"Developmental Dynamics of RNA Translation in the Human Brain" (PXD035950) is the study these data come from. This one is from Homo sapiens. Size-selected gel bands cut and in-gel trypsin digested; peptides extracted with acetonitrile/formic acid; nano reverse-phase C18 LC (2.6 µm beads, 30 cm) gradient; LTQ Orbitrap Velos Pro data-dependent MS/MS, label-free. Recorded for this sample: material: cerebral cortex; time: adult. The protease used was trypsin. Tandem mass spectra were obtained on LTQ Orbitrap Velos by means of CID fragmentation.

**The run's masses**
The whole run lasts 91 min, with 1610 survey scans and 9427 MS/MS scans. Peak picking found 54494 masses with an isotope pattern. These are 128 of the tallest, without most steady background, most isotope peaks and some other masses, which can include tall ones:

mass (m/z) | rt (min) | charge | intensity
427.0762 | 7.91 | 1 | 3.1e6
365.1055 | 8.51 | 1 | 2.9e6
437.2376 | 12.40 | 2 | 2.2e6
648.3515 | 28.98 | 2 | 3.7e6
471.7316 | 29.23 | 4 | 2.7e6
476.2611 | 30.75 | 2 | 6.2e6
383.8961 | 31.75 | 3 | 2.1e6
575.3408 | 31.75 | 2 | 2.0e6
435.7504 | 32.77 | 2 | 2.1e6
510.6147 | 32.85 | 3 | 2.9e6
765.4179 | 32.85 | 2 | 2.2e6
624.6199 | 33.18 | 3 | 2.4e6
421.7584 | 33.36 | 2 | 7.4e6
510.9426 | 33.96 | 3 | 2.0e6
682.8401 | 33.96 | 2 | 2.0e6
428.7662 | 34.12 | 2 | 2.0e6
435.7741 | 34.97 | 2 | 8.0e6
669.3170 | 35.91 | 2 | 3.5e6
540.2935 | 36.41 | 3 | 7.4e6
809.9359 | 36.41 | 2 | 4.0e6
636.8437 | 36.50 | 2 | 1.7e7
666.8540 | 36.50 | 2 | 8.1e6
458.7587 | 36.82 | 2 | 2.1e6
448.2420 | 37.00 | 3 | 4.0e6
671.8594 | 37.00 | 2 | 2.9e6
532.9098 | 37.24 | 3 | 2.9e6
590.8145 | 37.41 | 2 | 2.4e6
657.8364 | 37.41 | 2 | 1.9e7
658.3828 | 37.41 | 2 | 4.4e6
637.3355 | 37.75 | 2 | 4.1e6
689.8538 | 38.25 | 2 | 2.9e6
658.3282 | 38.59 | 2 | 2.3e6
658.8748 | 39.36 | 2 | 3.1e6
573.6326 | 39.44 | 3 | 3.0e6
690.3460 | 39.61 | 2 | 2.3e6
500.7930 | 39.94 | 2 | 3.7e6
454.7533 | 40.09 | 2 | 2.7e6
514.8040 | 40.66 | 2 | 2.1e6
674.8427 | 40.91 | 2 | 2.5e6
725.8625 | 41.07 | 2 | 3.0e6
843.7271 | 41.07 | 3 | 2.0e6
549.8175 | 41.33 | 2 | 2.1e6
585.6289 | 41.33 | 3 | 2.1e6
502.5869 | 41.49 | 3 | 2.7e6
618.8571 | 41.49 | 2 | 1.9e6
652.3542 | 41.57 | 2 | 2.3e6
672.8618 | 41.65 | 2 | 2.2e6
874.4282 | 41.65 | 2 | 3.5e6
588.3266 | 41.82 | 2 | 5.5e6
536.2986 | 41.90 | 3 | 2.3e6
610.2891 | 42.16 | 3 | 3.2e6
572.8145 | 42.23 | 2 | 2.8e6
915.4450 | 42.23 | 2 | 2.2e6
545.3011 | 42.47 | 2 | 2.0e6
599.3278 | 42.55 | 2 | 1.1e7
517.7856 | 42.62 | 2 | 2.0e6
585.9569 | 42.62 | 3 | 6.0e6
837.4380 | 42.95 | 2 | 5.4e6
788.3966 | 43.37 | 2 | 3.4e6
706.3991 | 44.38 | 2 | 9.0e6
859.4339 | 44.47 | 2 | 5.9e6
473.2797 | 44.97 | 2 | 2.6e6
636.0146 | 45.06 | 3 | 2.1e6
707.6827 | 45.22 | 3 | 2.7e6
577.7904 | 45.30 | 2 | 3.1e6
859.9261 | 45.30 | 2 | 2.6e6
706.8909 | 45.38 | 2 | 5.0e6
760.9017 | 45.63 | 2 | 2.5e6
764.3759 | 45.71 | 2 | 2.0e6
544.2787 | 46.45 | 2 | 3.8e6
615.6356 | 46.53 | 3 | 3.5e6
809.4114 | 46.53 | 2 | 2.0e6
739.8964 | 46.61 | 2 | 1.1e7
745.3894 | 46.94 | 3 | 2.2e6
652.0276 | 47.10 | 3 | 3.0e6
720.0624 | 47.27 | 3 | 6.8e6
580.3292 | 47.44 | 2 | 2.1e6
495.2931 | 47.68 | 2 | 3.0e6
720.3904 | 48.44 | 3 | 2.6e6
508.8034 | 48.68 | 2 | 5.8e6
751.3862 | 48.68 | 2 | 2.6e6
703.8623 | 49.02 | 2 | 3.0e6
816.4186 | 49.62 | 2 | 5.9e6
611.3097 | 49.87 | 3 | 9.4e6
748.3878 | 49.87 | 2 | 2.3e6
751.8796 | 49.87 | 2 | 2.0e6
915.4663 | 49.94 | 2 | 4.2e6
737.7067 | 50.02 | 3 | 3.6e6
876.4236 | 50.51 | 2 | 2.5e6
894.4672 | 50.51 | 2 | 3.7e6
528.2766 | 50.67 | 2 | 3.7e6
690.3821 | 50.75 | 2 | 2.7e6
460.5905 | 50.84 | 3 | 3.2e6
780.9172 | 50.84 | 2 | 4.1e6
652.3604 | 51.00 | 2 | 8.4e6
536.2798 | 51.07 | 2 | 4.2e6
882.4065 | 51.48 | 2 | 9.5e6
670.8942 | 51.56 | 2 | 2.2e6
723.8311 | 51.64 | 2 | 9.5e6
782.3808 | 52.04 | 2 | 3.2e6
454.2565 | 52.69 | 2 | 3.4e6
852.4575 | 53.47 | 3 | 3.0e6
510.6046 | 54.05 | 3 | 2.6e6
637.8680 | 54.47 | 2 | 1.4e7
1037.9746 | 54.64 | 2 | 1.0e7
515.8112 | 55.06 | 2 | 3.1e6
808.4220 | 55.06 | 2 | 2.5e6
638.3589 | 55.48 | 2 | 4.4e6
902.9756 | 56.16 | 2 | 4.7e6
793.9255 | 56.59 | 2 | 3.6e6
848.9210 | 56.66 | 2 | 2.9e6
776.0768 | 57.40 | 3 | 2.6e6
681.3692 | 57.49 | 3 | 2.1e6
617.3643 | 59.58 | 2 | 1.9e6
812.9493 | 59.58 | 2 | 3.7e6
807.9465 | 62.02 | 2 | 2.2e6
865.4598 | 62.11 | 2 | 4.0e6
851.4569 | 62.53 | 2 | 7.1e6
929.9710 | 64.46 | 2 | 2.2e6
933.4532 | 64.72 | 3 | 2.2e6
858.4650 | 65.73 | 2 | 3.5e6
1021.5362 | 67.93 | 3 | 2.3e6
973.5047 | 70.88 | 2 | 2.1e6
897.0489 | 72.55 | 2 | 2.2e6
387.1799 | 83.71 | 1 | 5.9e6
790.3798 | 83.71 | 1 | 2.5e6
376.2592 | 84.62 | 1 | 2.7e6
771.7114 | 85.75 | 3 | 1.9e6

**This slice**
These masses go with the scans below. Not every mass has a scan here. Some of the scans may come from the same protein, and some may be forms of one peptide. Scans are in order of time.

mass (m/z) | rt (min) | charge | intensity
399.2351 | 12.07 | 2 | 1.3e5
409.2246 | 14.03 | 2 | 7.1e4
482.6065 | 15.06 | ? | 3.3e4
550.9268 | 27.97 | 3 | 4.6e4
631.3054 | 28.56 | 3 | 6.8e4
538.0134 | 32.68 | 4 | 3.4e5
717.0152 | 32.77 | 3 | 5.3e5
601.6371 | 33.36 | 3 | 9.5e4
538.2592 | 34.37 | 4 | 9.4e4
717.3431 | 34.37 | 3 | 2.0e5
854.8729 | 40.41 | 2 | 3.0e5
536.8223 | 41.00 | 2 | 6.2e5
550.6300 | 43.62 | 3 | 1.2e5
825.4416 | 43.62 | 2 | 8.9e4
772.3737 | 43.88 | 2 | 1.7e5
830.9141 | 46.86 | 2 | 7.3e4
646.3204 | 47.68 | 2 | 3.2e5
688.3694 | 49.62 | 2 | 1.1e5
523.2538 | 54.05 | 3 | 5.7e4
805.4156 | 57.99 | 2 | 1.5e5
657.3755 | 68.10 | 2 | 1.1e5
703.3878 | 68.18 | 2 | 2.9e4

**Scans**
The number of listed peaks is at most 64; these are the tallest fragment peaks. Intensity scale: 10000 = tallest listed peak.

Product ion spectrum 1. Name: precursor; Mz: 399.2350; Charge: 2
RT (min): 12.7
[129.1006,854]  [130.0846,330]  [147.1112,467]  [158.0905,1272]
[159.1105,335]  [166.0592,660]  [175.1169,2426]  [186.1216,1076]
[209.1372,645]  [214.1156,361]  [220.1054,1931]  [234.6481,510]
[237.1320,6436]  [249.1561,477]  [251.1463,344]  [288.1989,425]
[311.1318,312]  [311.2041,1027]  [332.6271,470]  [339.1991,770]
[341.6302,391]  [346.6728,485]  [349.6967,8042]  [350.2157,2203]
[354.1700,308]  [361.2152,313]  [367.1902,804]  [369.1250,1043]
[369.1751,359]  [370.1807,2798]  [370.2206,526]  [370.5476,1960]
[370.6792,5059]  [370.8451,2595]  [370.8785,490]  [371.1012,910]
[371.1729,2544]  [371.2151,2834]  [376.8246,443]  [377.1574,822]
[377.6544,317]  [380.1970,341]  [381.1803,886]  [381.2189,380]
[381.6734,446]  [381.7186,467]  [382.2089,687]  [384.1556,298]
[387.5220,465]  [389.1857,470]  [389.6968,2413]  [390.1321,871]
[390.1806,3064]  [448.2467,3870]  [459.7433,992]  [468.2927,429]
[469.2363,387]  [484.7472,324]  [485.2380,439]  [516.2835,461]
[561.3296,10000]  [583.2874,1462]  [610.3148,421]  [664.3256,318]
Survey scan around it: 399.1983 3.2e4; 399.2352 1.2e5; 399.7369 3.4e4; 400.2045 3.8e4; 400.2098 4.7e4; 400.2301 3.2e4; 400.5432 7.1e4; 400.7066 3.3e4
Peaks accounted for: y1-NH3 158.0905, y1 175.1169, a2 209.1372, b2 237.1320, int(HI) 251.1463, y6(2+) 349.6967, b3 350.2157, y3 361.2152, y4 448.2467, y5 561.3296
Interpretation: VHISSVR
Conf.: very strong, 98%
Source protein: Neurofilament light polypeptide (NEFL, P07196)

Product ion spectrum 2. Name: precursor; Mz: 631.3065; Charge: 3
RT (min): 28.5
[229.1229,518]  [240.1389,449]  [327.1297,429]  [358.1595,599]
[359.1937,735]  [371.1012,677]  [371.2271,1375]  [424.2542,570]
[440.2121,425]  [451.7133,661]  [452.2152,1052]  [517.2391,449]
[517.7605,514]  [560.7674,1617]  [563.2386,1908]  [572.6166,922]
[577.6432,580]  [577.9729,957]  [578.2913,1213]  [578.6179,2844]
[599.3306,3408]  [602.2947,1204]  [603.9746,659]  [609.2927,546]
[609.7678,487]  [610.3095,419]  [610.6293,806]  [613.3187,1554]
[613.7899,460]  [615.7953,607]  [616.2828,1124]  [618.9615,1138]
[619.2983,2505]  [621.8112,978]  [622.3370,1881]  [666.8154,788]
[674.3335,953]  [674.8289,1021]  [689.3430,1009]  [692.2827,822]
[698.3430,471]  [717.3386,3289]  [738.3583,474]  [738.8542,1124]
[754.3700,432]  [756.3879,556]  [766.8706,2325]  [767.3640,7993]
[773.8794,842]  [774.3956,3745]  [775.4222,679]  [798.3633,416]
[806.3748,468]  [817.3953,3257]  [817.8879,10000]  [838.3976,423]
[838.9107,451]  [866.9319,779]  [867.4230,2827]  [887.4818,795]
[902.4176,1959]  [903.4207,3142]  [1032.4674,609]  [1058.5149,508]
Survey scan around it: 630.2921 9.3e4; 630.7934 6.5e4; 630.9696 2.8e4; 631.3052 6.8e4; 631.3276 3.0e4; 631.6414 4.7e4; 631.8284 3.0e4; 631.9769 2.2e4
Peaks accounted for: b4 359.1937, y10(2+) 560.7674, y16(3+) 578.6179, y11-H2O(2+) 616.2828, y12(2+) 674.8289, y13(2+) 738.8542, b8-H2O 754.3700, y14(2+) 767.3640, y15(2+) 817.8879, y16(2+) 867.4230
Interpretation: GTVTGQVQ(+0.98)GPEDKVNSM(+15.99)K
Conf.: very weak, 35%
Competing matches: GTVTGQ(+0.98)VQGPEDKVNSM(+15.99)K [very weak, 35%]; GTVTGQVQGPEDKVN(+0.98)SM(+15.99)K [very weak, 15%]
Source protein: Acylphosphatase-2 (ACYP2, P14621)

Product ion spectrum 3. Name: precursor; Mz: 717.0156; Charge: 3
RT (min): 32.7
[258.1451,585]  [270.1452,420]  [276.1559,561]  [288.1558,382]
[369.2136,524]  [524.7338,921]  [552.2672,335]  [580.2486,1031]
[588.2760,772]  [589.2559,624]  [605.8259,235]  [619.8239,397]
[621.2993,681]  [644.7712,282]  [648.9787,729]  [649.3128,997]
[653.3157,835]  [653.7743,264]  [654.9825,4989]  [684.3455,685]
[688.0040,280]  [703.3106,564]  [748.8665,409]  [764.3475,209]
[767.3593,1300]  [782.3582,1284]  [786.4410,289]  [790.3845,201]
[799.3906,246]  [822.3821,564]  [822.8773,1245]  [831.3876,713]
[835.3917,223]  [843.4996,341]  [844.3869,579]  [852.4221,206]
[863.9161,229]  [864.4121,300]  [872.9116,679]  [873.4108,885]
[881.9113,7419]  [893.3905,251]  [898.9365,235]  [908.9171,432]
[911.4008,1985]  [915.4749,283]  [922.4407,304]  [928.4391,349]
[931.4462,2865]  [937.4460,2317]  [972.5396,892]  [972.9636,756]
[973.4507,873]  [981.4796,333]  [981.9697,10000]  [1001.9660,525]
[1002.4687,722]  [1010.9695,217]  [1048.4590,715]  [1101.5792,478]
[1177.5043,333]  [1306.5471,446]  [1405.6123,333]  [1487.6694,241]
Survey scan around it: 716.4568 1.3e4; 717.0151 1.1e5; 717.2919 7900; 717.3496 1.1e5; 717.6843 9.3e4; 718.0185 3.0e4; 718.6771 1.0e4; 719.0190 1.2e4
Peaks accounted for: y2-H2O 258.1451, b3-H2O 270.1452, y2 276.1559, b3 288.1558, b4-H2O 369.2136, y8(2+) 524.7338, y4 552.2672, y9-H2O(2+) 580.2486, y9(2+) 589.2559, b11(2+) 619.8239, y15(3+) 621.2993, y10-H2O(2+) 644.7712, y5 653.3157, y10(2+) 653.7743, y16(3+) 654.9825, b12(2+) 684.3455, y17(3+) 688.0040, y11(2+) 703.3106, b13(2+) 748.8665, y6-H2O 764.3475, y12(2+) 767.3593, y6 782.3582, b14-H2O(2+) 790.3845, b14(2+) 799.3906, y13-H2O(2+) 822.3821, y13-NH3(2+) 822.8773, y13(2+) 831.3876, b8 843.4996, b15-H2O(2+) 863.9161, b15-NH3(2+) 864.4121, y14(2+) 881.9113, y7-H2O 893.3905, y7 911.4008, y15-H2O(2+) 922.4407, b16-H2O(2+) 928.4391, y15(2+) 931.4462, b16(2+) 937.4460, b9 972.5396, y16-H2O(2+) 972.9636, y16-NH3(2+) 973.4507, y16(2+) 981.9697, b17(2+) 1001.9660, b17(2+) isotope 1002.4687, y8 1048.4590, b10 1101.5792, y9 1177.5043, y10 1306.5471, y11 1405.6123
Interpretation: SVTVTQKVEEHEETFEEK
Conf.: very strong, 99%
Source protein: Neurofilament medium polypeptide (NEFM, P07197)

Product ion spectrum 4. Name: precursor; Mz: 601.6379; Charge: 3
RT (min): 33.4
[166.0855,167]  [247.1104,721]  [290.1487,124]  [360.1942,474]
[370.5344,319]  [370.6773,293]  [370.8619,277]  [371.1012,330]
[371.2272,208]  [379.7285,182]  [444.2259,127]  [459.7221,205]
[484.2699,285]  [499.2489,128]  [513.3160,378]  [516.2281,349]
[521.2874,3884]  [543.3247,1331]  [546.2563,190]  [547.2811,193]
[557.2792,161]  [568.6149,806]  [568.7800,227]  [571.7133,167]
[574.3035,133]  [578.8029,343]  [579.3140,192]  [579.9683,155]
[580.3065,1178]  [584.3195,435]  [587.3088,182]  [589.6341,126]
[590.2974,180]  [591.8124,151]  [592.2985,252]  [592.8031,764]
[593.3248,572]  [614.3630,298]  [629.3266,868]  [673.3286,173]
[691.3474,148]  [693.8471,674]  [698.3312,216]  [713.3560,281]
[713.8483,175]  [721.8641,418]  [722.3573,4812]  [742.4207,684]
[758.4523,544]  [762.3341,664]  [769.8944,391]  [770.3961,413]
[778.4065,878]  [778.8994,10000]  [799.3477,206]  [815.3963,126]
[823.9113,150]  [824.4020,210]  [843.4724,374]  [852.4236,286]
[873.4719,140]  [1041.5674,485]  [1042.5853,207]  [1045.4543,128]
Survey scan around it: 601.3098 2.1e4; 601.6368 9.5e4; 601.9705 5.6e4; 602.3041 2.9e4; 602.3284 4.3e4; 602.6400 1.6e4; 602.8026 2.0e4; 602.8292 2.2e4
Peaks accounted for: b2 247.1104, b3 360.1942, y7(2+) 379.7285, int(PADSK) 499.2489, y10(2+) 521.2874, y5 543.3247, b5 546.2563, y16(3+) 568.6149, y11(2+) 578.8029, precursor-CH4SO(3+) 580.3065, y12(2+) 629.3266, y13(2+) 693.8471, b7-CH4SO 698.3312, y14-H2O(2+) 713.3560, y14-NH3(2+) 713.8483, y14(2+) 722.3573, y7 758.4523, b7 762.3341, y15-H2O(2+) 769.8944, y15-NH3(2+) 770.3961, y15(2+) 778.8994, y16(2+) 852.4236, y8 873.4719, y10 1041.5674, b10 1045.4543
Interpretation: VM(+15.99)LGETN(+0.98)PADSKPGTIR
Conf.: very strong, 99%
Source protein: Isoform 3 of Nucleoside diphosphate kinase B (NME2, P22392-2) (or a close relative)

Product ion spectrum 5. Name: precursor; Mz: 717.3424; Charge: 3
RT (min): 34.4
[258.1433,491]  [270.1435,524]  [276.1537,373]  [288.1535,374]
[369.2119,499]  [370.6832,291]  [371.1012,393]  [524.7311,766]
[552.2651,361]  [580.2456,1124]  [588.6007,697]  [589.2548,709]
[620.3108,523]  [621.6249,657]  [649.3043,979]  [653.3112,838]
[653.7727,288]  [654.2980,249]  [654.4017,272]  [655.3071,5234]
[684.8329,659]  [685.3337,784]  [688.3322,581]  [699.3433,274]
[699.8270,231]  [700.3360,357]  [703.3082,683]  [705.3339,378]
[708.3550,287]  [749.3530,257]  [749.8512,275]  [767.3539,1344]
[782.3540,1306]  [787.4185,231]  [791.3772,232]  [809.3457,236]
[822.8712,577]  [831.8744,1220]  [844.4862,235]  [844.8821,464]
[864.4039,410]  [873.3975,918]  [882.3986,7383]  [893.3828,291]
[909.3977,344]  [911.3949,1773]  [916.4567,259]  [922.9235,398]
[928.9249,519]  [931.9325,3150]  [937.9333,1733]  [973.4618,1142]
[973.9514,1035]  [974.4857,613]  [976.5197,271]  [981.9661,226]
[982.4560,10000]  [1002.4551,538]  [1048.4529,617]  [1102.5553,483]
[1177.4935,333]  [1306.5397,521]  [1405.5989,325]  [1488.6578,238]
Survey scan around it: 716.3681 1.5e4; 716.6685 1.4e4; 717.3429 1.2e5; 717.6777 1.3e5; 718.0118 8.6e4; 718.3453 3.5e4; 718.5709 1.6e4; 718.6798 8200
Relative to scan 3, this peptide measures about 0.98 Da heavier. Recurring here: that scan's y8(2+), y9, y9(2+), y10, y10(2+), y11, y11(2+) and y12(2+). Shifted by that mass, divided by the ion's charge: scan 3's b10 to 1102.5553, b11(2+) to 620.3108, b12(2+) to 684.8329, b13(2+) to 749.3530, b16(2+) to 937.9333.
Peaks accounted for: y2-H2O 258.1433, b3-H2O 270.1435, y2 276.1537, b3 288.1535, b4-H2O 369.2119, y8(2+) 524.7311, y4 552.2651, y9-H2O(2+) 580.2456, y9(2+) 589.2548, b11(2+) 620.3108, y15(3+) 621.6249, y5 653.3112, y10(2+) 653.7727, y16(3+) 655.3071, b12(2+) 684.8329, b12(2+) isotope 685.3337, y17(3+) 688.3322, y11(2+) 703.3082, b13(2+) 749.3530, b13(2+) isotope 749.8512, y12(2+) 767.3539, y6 782.3540, y13-H2O(2+) 822.8712, y13(2+) 831.8744, b15-H2O(2+) 864.4039, y14-H2O(2+) 873.3975, y14(2+) 882.3986, y7-H2O 893.3828, y7 911.3949, y15-H2O(2+) 922.9235, b16-H2O(2+) 928.9249, y15(2+) 931.9325, b16(2+) 937.9333, y16-NH3(2+) 973.9514, y16(2+) 982.4560, b17(2+) 1002.4551, y8 1048.4529, b10 1102.5553, y9 1177.4935, y10 1306.5397, y11 1405.5989
Interpretation: SVTVTQ(+0.98)KVEEHEETFEEK
Conf.: very strong, 99%
Source protein: Neurofilament medium polypeptide (NEFM, P07197)

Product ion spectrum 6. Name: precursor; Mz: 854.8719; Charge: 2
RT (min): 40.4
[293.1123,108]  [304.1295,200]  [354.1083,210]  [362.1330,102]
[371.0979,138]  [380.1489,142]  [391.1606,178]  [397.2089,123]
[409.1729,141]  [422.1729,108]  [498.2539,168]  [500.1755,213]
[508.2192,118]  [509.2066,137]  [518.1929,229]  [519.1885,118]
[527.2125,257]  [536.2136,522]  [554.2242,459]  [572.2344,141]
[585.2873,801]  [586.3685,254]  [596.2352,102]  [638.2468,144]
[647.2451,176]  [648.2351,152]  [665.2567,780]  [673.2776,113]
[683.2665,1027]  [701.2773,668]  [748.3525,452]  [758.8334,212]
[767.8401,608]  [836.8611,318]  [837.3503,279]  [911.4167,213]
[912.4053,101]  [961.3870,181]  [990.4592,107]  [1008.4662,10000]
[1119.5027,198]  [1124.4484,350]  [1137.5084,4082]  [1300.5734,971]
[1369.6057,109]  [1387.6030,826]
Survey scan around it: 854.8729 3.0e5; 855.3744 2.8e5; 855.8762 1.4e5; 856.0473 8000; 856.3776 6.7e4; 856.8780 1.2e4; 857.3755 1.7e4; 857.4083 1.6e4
Peaks accounted for: int(YE) 293.1123, b3-H2O 304.1295, b4-H2O 391.1606, y3 397.2089, b4 409.1729, y4 498.2539, int(FSYE) 527.2125, b5-H2O 554.2242, b5 572.2344, y5 585.2873, a6 673.2776, b6-H2O 683.2665, b6 701.2773, y6 748.3525, y12-H2O(2+) 758.8334, y12(2+) 767.8401, y7 911.4167, b8 961.3870, y8-H2O 990.4592, y8 1008.4662, y9-H2O 1119.5027, b9 1124.4484, y9 1137.5084, y10 1300.5734, y11-H2O 1369.6057, y11 1387.6030
Interpretation: SSFSYEPYYSTSYK
Conf.: very strong, 99%
Source protein: Neurofilament light polypeptide (NEFL, P07196)

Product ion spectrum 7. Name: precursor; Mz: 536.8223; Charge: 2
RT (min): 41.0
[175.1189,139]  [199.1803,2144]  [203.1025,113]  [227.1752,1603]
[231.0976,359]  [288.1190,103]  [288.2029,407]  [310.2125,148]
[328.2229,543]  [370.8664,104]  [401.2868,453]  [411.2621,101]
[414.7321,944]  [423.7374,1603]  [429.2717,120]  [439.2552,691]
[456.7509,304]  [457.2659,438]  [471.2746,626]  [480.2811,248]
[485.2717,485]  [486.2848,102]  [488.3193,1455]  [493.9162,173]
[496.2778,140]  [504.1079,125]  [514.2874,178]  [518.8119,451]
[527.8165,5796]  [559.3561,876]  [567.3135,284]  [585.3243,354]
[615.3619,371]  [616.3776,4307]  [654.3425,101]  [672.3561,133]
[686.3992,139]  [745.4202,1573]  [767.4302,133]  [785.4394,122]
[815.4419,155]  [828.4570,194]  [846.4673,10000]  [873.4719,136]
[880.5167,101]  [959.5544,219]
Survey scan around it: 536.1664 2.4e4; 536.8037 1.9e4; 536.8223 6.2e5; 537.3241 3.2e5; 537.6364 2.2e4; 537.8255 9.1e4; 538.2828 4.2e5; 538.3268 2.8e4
Peaks accounted for: y1 175.1189, a2 199.1803, int(TE-CO) 203.1025, b2 227.1752, int(TE) 231.0976, int(TEG) 288.1190, y2 288.2029, b3-H2O 310.2125, b3 328.2229, y3 401.2868, y8-H2O(2+) 414.7321, y8(2+) 423.7374, a4 429.2717, b4-H2O 439.2552, b4 457.2659, y9-H2O(2+) 471.2746, y9(2+) 480.2811, y4 488.3193, b5-H2O 496.2778, b5 514.2874, precursor-H2O(2+) 527.8165, y5 559.3561, b6-H2O 567.3135, b6 585.3243, y6 616.3776, b7-H2O 654.3425, b7 672.3561, y7 745.4202, b8-H2O 767.4302, b8 785.4394, y8-H2O 828.4570, y8 846.4673, b9-H2O 880.5167, y9 959.5544
Interpretation: IITEGASILR
Conf.: very strong, 99%
Source protein: Protein phosphatase 3 catalytic subunit alpha (PPP3CA, Q08209)

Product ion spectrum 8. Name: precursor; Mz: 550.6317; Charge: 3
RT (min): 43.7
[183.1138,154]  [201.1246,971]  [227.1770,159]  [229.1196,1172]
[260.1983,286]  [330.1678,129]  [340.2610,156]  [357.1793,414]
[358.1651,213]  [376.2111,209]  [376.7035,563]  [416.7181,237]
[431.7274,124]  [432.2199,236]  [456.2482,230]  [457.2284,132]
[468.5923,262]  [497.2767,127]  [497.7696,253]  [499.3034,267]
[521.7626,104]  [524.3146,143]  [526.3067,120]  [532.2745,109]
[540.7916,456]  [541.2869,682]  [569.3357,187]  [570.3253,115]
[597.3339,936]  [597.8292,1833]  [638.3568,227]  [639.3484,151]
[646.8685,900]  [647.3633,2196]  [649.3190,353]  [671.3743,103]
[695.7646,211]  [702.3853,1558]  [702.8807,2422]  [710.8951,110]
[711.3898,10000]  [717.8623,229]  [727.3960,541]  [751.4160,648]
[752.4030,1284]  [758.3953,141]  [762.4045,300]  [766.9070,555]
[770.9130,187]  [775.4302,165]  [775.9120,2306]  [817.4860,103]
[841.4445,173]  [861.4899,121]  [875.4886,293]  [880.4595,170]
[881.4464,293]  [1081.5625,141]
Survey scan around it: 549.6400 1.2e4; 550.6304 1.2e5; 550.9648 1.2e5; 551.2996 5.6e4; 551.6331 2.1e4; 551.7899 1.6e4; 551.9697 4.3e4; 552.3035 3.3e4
Peaks accounted for: a2 201.1246, b2 229.1196, y2 260.1983, int(SLE) 330.1678, b3 357.1793, y6(2+) 376.7035, y7-H2O(2+) 432.2199, b4 456.2482, y8(2+) 497.7696, y4 526.3067, y9-H2O(2+) 532.2745, y9(2+) 541.2869, b5 569.3357, y10(2+) 597.8292, b6-H2O 638.3568, b6-NH3 639.3484, y11(2+) 647.3633, y12-H2O(2+) 702.3853, y12-NH3(2+) 702.8807, y12(2+) 711.3898, y6 752.4030, y13-H2O(2+) 766.9070, y13(2+) 775.9120, y7 881.4464, y9 1081.5625
Interpretation: VEQVLSLEPQ(+0.98)HELK
Conf.: strong, 95%
Source protein: Vesicle-associated membrane protein-associated protein B/C (VAPB, O95292)

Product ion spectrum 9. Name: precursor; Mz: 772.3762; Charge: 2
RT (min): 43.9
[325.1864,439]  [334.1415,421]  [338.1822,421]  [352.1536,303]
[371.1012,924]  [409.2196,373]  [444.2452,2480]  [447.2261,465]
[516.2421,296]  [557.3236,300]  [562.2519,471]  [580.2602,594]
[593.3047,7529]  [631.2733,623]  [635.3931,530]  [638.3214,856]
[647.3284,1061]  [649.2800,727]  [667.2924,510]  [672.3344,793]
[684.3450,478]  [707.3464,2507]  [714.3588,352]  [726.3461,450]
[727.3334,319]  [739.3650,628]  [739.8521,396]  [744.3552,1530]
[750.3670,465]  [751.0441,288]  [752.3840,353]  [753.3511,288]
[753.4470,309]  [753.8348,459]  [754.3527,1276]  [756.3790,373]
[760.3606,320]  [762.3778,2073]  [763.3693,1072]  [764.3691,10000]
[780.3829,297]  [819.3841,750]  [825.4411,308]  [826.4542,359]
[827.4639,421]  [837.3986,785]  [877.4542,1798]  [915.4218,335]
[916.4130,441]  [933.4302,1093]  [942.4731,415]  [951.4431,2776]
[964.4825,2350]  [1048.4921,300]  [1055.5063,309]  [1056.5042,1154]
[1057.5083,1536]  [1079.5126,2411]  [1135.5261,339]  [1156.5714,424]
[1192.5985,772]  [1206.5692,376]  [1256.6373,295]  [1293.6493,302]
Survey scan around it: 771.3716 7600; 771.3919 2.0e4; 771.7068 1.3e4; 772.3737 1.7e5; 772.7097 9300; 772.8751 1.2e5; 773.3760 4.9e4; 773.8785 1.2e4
Peaks accounted for: b3-H2O 334.1415, y2 338.1822, b3 352.1536, y3 409.2196, b4-H2O 447.2261, b5-H2O 562.2519, b5 580.2602, y5 593.3047, y12-H2O(2+) 638.3214, y12(2+) 647.3284, b6-H2O 649.2800, b6 667.2924, y6 707.3464, a7 752.3840, precursor-H2O(2+) 763.3693, y7 764.3691, b7 780.3829, b8-H2O 819.3841, b8 837.3986, y8 877.4542, b9-H2O 933.4302, b9 951.4431, y9 964.4825, b10 1048.4921, y10 1079.5126, b11 1135.5261, y11 1192.5985, b12 1206.5692, y12 1293.6493
Interpretation: SYTLDSLGNPSAYR
Conf.: very strong, 99%
Source protein: Neurofilament medium polypeptide (NEFM, P07197)

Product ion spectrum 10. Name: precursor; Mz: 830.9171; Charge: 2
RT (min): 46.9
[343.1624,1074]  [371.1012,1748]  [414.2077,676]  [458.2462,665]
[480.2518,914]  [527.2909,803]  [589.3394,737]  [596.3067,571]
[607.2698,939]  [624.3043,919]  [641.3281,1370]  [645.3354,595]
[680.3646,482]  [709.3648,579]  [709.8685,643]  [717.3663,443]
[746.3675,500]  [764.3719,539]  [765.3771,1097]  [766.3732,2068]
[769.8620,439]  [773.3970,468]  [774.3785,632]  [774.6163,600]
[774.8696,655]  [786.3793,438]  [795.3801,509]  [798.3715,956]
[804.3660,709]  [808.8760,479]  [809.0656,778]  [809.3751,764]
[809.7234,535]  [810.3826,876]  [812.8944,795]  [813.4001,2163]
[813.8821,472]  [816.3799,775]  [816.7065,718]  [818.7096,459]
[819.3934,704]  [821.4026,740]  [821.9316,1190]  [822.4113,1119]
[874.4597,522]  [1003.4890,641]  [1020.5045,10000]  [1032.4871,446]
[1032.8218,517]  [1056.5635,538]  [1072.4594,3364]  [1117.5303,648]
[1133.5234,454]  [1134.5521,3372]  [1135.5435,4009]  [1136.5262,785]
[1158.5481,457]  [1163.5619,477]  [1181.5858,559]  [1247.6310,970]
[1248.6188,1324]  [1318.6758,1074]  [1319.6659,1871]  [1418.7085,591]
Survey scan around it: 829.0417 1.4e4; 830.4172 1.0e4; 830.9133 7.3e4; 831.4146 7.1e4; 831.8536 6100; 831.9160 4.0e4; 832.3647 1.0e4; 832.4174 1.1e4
Peaks accounted for: b3 343.1624, y4 480.2518, b5 527.2909, b6-NH3 624.3043, b6 641.3281, y6 680.3646, y13(2+) 709.3648, y13(2+) isotope 709.8685, y14(2+) 773.3970, y7 795.3801, precursor-NH3(2+) 822.4113, y9-NH3 1003.4890, y9 1020.5045, y10-NH3 1117.5303, y10 1134.5521, b11-H2O 1163.5619, b11 1181.5858, y11 1247.6310, y12 1318.6758
Interpretation: N(+0.98)QVALNPQN(+0.98)TVFDAK
Conf.: weak, 50%
Competing matches: NQ(+0.98)VALNPQN(+0.98)TVFDAK [very weak, 35%]; N(+0.98)QVALNPQ(+0.98)NTVFDAK [very weak, 5%]; NQ(+0.98)VALNPQ(+0.98)NTVFDAK [very weak, 5%]
Source protein: Heat shock 70 kDa protein 1A (HSPA1A, P0DMV8)

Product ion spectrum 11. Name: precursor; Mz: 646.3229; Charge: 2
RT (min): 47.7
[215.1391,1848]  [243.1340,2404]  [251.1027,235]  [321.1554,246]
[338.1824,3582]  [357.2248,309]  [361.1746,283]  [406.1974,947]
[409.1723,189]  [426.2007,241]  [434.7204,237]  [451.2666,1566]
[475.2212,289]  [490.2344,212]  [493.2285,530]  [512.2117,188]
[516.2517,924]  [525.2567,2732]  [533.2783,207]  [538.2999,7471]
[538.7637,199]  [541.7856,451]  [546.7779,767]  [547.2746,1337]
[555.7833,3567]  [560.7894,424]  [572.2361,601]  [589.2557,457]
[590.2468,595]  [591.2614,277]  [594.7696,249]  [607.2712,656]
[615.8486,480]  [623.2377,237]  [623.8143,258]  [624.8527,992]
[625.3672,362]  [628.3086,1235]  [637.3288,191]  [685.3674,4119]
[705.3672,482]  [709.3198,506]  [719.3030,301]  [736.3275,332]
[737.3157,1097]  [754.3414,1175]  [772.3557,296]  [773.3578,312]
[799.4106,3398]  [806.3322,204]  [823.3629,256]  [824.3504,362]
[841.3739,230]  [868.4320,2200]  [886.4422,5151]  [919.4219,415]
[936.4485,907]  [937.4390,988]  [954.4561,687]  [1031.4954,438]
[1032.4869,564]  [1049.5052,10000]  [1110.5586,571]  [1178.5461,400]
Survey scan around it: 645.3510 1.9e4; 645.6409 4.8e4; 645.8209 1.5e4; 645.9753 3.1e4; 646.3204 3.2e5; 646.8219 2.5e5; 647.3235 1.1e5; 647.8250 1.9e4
Peaks accounted for: a2 215.1391, b2 243.1340, int(YS) 251.1027, y2-NH3 321.1554, y2 338.1824, int(SIR) 357.2248, b3 406.1974, y7-H2O(2+) 434.7204, y3 451.2666, b4-H2O 475.2212, b4 493.2285, int(YSNF) 512.2117, y8-H2O(2+) 516.2517, y8(2+) 525.2567, y4 538.2999, b9-H2O(2+) 546.7779, b9-NH3(2+) 547.2746, b9(2+) 555.7833, b5-NH3 590.2468, b5 607.2712, y5 685.3674, b6-H2O 736.3275, b6-NH3 737.3157, b6 754.3414, y6 799.4106, b7-H2O 823.3629, b7-NH3 824.3504, b7 841.3739, y7-H2O 868.4320, y7 886.4422, b8-H2O 936.4485, b8-NH3 937.4390, b8 954.4561, y8-H2O 1031.4954, y8-NH3 1032.4869, y8 1049.5052, b9 1110.5586, y9 1178.5461
Interpretation: LEYSNFSIRY
Conf.: very strong, 99%
Source protein: Acylphosphatase-2 (ACYP2, P14621)

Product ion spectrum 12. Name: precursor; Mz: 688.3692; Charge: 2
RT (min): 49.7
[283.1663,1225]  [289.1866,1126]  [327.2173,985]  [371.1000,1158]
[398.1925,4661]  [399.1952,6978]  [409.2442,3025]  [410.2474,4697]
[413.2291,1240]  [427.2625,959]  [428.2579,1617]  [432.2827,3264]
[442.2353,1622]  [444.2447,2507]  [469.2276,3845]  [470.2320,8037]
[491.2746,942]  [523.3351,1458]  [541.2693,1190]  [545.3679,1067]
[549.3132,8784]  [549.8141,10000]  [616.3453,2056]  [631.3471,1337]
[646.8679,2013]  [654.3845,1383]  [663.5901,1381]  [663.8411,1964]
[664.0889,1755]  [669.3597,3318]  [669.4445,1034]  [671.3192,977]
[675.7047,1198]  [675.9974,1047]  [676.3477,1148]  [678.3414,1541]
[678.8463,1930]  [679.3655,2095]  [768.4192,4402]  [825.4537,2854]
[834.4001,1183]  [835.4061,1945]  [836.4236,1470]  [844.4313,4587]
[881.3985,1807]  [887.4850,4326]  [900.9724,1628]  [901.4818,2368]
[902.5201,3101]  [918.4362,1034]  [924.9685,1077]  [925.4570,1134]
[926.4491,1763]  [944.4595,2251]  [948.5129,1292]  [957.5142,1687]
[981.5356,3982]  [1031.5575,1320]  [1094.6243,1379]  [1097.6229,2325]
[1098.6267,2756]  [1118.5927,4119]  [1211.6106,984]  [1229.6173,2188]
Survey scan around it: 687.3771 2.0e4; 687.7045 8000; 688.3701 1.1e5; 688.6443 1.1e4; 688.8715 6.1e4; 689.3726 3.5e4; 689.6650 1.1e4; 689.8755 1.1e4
Peaks accounted for: y4 432.2827, y5 545.3679, y11(2+) 616.3453, precursor-H2O(2+) 679.3655, y8 902.5201, b9-H2O 926.4491, b9 944.4595, y9 1031.5575, y10 1118.5927, b12-H2O 1211.6106, b12 1229.6173
Interpretation: GSISEDELITAIK
Conf.: very strong, 99%
Source protein: Reticulon-1 (RTN1, Q16799)

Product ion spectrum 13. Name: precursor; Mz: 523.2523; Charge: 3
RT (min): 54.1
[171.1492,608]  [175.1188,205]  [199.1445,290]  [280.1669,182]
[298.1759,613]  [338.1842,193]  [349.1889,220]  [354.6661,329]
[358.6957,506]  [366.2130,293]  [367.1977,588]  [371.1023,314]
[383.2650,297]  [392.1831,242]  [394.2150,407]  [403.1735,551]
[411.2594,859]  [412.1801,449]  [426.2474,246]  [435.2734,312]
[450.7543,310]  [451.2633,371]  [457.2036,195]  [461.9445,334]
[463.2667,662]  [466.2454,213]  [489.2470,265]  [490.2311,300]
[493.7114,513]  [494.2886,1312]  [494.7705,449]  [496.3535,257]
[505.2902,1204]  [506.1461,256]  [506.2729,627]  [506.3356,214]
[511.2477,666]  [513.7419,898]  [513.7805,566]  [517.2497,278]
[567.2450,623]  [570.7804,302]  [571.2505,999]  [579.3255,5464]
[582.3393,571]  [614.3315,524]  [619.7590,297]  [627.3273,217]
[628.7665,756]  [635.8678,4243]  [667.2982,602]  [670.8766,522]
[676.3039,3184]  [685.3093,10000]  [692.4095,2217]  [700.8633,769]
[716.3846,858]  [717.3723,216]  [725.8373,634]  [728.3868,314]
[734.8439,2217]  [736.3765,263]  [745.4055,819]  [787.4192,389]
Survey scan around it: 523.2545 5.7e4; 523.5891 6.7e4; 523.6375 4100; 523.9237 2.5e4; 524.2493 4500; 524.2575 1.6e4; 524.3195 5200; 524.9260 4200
Peaks accounted for: a2 171.1492, y1 175.1188, b2 199.1445, b6(2+) 354.6661, b7-H2O(2+) 403.1735, b7(2+) 412.1801, y3 435.2734, y11(3+) 490.2311, b8(2+) 493.7114, y7(2+) 494.7705, precursor-H2O(3+) 517.2497, b9(2+) 567.2450, y8(2+) 571.2505, y4 582.3393, y9-H2O(2+) 619.7590, y9(2+) 628.7665, y10-H2O(2+) 676.3039, y10(2+) 685.3093, y11-H2O(2+) 725.8373, y11(2+) 734.8439, y5 745.4055
Interpretation: VVLDDKDYFLFR with a calcium ion in place of two protons (+37.947 Da) (unlocalised)
Conf.: strong, 90%
Source protein: 10 kDa heat shock protein, mitochondrial (HSPE1, P61604)

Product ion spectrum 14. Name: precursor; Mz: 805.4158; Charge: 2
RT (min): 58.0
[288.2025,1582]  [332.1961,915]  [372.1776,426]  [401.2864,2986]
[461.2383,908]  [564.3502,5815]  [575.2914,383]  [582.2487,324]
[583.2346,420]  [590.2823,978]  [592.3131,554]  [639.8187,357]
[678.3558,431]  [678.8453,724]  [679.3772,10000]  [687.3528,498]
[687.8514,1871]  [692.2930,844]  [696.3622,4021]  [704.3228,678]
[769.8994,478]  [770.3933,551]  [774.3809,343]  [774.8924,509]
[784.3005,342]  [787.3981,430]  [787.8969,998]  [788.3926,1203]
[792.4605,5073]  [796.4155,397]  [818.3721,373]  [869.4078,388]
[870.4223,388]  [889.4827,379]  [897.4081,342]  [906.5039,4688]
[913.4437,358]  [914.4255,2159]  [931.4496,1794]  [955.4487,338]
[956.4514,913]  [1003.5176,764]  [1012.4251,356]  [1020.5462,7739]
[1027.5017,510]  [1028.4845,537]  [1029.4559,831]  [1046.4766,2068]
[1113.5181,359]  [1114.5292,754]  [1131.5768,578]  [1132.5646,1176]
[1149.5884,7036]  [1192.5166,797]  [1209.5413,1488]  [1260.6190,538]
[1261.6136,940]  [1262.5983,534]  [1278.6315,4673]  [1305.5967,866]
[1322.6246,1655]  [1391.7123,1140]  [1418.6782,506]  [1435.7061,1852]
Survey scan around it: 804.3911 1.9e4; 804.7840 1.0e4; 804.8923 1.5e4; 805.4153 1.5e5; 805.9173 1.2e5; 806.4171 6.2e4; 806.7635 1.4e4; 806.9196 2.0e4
Peaks accounted for: y2 288.2025, b3 332.1961, int(LEE) 372.1776, y3 401.2864, b4 461.2383, y4 564.3502, b5 590.2823, y10(2+) 639.8187, y5 679.3772, y11-H2O(2+) 687.3528, y11-NH3(2+) 687.8514, y11(2+) 696.3622, b6 704.3228, y12(2+) 769.8994, y6 792.4605, precursor-H2O(2+) 796.4155, b7 818.3721, y7-NH3 889.4827, y7 906.5039, b8-H2O 913.4437, b8-NH3 914.4255, b8 931.4496, y8-NH3 1003.5176, y8 1020.5462, b9-NH3 1029.4559, b9 1046.4766, y9-H2O 1131.5768, y9-NH3 1132.5646, y9 1149.5884, b10-NH3 1192.5166, b10 1209.5413, y10-H2O 1260.6190, y10-NH3 1261.6136, y10 1278.6315, b11-NH3 1305.5967, b11 1322.6246, y11 1391.7123, b12-NH3 1418.6782, b12 1435.7061
Interpretation: AFLEENNLDYIIR
Conf.: very strong, 99%
Source protein: Serine/threonine-protein phosphatase 5 (PPP5C, P53041)

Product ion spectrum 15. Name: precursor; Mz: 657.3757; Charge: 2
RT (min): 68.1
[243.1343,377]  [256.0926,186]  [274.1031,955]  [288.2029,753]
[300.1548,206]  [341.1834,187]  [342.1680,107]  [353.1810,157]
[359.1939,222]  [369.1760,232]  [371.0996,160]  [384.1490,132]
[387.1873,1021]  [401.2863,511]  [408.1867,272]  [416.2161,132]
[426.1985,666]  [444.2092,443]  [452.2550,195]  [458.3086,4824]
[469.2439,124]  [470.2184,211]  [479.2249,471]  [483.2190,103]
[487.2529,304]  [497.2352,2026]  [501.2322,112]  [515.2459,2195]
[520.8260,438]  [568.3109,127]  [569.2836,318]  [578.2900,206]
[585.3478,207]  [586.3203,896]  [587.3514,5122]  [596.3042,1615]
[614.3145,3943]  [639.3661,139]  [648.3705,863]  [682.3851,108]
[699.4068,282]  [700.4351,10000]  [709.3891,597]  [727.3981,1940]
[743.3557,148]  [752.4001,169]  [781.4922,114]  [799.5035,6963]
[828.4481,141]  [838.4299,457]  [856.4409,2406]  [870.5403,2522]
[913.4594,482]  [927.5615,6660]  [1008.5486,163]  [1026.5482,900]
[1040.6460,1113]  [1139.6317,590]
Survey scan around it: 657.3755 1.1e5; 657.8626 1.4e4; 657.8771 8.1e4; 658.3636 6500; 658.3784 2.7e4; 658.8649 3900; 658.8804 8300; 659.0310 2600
Peaks accounted for: int(EL) 243.1343, b3-H2O 256.0926, b3 274.1031, y2 288.2029, int(GEL) 300.1548, a4 359.1939, b4-H2O 369.1760, b4 387.1873, y3 401.2863, a5 416.2161, b5-H2O 426.1985, b5 444.2092, y4 458.3086, a6 487.2529, b6-H2O 497.2352, b6 515.2459, y10(2+) 520.8260, y11(2+) 585.3478, a7 586.3203, y5 587.3514, b7-H2O 596.3042, b7 614.3145, precursor-H2O(2+) 648.3705, a8 699.4068, y6 700.4351, b8-H2O 709.3891, b8 727.3981, y7-H2O 781.4922, y7 799.5035, a9 828.4481, b9-H2O 838.4299, b9 856.4409, y8 870.5403, b10 913.4594, y9 927.5615, b11 1026.5482, y10 1040.6460, b12 1139.6317
Interpretation: SGELGAVIEGLLR
Conf.: very strong, 99%
Source protein: Intercellular adhesion molecule 5 (ICAM5, Q9UMF0)

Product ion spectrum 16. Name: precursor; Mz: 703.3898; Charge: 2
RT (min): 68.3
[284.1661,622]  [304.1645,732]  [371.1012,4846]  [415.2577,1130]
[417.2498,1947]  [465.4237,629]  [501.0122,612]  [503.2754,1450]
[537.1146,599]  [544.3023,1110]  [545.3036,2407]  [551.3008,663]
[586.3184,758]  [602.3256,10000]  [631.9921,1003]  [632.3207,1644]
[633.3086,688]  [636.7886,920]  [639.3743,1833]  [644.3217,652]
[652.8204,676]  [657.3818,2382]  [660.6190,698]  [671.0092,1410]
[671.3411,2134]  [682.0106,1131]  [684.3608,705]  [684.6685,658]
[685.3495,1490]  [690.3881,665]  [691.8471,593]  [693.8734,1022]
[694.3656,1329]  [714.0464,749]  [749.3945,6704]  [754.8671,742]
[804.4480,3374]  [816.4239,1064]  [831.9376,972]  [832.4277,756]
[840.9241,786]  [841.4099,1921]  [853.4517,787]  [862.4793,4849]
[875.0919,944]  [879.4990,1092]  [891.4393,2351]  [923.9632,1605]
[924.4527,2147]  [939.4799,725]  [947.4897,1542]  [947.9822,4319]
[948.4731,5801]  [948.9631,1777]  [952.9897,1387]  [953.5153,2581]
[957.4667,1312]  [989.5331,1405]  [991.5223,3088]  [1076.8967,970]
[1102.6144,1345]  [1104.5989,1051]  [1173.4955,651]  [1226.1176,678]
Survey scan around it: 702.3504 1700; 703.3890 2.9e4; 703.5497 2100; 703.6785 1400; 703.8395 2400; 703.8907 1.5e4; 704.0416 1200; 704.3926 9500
Peaks accounted for: y2 304.1645, b4 415.2577, y3 417.2498, b5 544.3023, y4 545.3036, y5 602.3256, b6-H2O 639.3743, b6 657.3818, y6 749.3945, b7 804.4480, y7 862.4793, b9 989.5331, y8 991.5223, b10 1102.6144, y9 1104.5989
Interpretation: STLLELFGQIER
Conf.: very strong, 99%
Source protein: WD repeat-containing protein 37 (WDR37, Q9Y2I8)

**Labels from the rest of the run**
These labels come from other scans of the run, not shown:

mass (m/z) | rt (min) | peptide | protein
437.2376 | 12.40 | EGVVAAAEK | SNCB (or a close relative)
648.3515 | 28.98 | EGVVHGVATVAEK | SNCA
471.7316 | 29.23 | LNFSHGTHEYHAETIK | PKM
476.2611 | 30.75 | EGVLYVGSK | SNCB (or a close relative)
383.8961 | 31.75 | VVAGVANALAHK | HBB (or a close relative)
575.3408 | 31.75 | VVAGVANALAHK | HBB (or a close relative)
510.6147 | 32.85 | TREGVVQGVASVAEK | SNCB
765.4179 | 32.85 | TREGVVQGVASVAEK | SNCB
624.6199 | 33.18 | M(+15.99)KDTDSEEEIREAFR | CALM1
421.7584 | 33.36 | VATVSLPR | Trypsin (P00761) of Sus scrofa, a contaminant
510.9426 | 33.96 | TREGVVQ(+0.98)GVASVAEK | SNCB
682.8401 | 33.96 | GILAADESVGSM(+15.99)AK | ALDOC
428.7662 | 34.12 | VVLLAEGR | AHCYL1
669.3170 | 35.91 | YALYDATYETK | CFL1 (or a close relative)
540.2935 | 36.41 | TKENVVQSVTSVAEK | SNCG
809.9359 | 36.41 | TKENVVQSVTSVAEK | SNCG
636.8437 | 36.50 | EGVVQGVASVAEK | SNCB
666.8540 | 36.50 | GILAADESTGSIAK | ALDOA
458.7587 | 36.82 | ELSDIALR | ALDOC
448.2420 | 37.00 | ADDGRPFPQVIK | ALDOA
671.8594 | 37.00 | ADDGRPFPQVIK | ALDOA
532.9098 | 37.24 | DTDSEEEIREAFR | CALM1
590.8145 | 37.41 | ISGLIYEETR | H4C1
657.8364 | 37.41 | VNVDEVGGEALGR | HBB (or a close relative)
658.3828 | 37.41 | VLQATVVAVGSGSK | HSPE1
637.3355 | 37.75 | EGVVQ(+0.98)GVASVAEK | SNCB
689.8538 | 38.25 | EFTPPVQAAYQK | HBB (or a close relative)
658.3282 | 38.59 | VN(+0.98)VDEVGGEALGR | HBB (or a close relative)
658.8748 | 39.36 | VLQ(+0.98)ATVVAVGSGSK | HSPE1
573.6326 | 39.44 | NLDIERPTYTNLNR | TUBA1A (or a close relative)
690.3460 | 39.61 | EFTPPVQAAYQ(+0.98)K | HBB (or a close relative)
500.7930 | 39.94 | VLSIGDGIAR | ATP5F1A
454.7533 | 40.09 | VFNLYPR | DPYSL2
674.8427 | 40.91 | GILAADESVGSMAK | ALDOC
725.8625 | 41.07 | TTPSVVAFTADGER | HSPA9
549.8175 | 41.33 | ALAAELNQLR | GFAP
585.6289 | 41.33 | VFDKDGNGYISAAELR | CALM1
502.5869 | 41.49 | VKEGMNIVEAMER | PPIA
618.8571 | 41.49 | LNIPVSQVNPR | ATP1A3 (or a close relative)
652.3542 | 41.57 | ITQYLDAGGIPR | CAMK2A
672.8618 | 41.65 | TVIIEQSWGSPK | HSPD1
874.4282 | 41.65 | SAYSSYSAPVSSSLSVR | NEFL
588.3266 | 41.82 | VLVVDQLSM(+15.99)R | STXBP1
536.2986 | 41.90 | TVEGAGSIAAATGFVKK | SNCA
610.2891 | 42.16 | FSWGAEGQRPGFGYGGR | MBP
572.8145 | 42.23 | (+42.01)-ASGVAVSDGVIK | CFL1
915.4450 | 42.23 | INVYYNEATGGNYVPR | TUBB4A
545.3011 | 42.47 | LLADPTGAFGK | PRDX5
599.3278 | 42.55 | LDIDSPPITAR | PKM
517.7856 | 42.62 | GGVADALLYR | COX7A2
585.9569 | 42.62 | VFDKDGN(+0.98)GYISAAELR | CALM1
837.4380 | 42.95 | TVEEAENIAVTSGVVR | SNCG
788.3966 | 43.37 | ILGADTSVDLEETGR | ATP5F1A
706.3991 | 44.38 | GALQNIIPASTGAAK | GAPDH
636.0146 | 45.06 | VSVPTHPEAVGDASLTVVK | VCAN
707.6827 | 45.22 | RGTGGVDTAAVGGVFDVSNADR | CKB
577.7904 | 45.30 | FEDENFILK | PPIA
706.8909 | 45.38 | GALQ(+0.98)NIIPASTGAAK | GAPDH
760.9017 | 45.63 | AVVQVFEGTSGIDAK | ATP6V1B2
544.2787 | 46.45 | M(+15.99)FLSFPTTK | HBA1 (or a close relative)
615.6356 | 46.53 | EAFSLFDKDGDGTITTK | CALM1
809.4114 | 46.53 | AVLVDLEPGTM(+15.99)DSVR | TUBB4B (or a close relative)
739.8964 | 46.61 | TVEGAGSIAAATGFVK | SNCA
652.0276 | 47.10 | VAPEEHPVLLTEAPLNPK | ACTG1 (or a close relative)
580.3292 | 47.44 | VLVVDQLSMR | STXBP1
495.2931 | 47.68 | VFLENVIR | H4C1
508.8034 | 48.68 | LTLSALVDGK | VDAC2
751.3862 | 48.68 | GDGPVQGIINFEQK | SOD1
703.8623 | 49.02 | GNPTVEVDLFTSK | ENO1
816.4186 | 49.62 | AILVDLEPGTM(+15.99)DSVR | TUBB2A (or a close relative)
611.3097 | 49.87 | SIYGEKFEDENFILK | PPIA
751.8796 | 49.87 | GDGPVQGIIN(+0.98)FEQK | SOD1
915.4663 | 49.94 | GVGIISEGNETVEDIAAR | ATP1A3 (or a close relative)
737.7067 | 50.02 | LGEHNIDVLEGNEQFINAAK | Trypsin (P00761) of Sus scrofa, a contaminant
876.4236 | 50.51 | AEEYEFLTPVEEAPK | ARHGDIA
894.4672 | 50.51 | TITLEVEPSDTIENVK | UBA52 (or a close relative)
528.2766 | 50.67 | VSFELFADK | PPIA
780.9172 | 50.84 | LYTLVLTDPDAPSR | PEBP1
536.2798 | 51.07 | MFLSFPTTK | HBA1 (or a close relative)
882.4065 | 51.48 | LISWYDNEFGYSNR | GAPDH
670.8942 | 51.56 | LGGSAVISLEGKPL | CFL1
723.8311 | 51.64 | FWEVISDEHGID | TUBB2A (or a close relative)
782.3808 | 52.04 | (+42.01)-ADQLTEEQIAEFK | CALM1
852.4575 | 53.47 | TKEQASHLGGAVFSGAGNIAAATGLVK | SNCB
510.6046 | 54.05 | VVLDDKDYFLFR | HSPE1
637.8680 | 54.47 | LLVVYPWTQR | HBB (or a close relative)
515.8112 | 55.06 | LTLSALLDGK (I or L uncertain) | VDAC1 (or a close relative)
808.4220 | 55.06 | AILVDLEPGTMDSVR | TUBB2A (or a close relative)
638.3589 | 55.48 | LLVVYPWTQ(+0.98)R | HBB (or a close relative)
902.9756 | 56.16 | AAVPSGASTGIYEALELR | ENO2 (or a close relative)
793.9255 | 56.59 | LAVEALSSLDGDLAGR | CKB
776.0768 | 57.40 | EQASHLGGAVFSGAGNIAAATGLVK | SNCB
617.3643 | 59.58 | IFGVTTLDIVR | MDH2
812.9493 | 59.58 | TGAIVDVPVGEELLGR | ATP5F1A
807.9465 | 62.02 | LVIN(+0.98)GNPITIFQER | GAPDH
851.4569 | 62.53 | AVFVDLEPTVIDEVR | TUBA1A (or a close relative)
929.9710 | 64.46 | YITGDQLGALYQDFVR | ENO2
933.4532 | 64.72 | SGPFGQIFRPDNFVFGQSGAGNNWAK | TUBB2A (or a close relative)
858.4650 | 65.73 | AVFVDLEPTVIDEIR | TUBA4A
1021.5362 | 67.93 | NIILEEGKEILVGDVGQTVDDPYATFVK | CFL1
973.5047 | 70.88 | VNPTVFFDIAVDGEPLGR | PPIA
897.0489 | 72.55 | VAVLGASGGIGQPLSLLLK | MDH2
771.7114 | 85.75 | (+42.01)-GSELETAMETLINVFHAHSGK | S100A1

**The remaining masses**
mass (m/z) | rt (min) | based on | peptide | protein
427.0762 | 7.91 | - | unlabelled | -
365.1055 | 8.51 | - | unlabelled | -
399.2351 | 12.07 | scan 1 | VHISSVR | NEFL
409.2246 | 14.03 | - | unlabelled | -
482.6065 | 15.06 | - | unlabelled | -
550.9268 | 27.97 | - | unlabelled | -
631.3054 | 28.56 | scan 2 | GTVTGQVQ(+0.98)GPEDKVNSM(+15.99)K (site uncertain) | ACYP2
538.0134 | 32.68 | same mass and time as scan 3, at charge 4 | SVTVTQKVEEHEETFEEK | NEFM
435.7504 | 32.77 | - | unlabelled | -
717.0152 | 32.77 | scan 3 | SVTVTQKVEEHEETFEEK | NEFM
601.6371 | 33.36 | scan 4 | VM(+15.99)LGETN(+0.98)PADSKPGTIR | NME2 (or a close relative)
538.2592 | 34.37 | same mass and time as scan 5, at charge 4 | SVTVTQ(+0.98)KVEEHEETFEEK | NEFM
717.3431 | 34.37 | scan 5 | SVTVTQ(+0.98)KVEEHEETFEEK | NEFM
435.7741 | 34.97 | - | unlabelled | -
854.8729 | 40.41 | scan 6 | SSFSYEPYYSTSYK | NEFL
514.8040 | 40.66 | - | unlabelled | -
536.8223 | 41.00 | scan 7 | IITEGASILR | PPP3CA
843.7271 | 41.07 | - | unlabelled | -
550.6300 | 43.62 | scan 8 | VEQVLSLEPQ(+0.98)HELK | VAPB
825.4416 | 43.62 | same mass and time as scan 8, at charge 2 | VEQVLSLEPQ(+0.98)HELK | VAPB
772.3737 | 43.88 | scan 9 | SYTLDSLGNPSAYR | NEFM
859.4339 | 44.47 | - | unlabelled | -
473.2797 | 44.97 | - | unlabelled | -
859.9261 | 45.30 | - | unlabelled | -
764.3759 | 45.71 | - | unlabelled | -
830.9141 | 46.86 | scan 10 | N(+0.98)QVALNPQN(+0.98)TVFDAK (site uncertain) | HSPA1A
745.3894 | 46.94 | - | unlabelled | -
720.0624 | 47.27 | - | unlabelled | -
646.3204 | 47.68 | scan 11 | LEYSNFSIRY | ACYP2
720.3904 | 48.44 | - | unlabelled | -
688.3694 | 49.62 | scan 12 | GSISEDELITAIK | RTN1
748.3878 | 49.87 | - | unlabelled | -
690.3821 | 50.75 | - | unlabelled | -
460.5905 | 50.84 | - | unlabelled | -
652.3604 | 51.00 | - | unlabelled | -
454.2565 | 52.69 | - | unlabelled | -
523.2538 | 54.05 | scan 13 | VVLDDKDYFLFR with a calcium ion in place of two protons (+37.947 Da); the site is not settled | HSPE1
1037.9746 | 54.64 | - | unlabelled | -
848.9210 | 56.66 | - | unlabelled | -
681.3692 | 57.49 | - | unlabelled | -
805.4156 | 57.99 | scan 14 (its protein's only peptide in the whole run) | AFLEENNLDYIIR | PPP5C (rests on one peptide)
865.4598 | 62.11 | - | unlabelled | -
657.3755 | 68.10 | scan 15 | SGELGAVIEGLLR | ICAM5
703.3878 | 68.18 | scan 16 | STLLELFGQIER | WDR37
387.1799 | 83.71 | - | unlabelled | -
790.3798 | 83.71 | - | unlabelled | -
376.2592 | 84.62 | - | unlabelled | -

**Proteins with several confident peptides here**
- Scans 1 and 6: 2 peptides of Neurofilament light polypeptide (NEFL, P07196). These scans cover residues 2-15 and 24-30 of its 543 residues.
- Scans 2 and 11: 2 peptides of Acylphosphatase-2 (ACYP2, P14621). These scans cover residues 46-63 and 90-99 of its 99 residues.
- Scans 3, 5 and 9: 2 peptides of Neurofilament medium polypeptide (NEFM, P07197). These scans cover residues 2-15 and 876-893 of its 916 residues.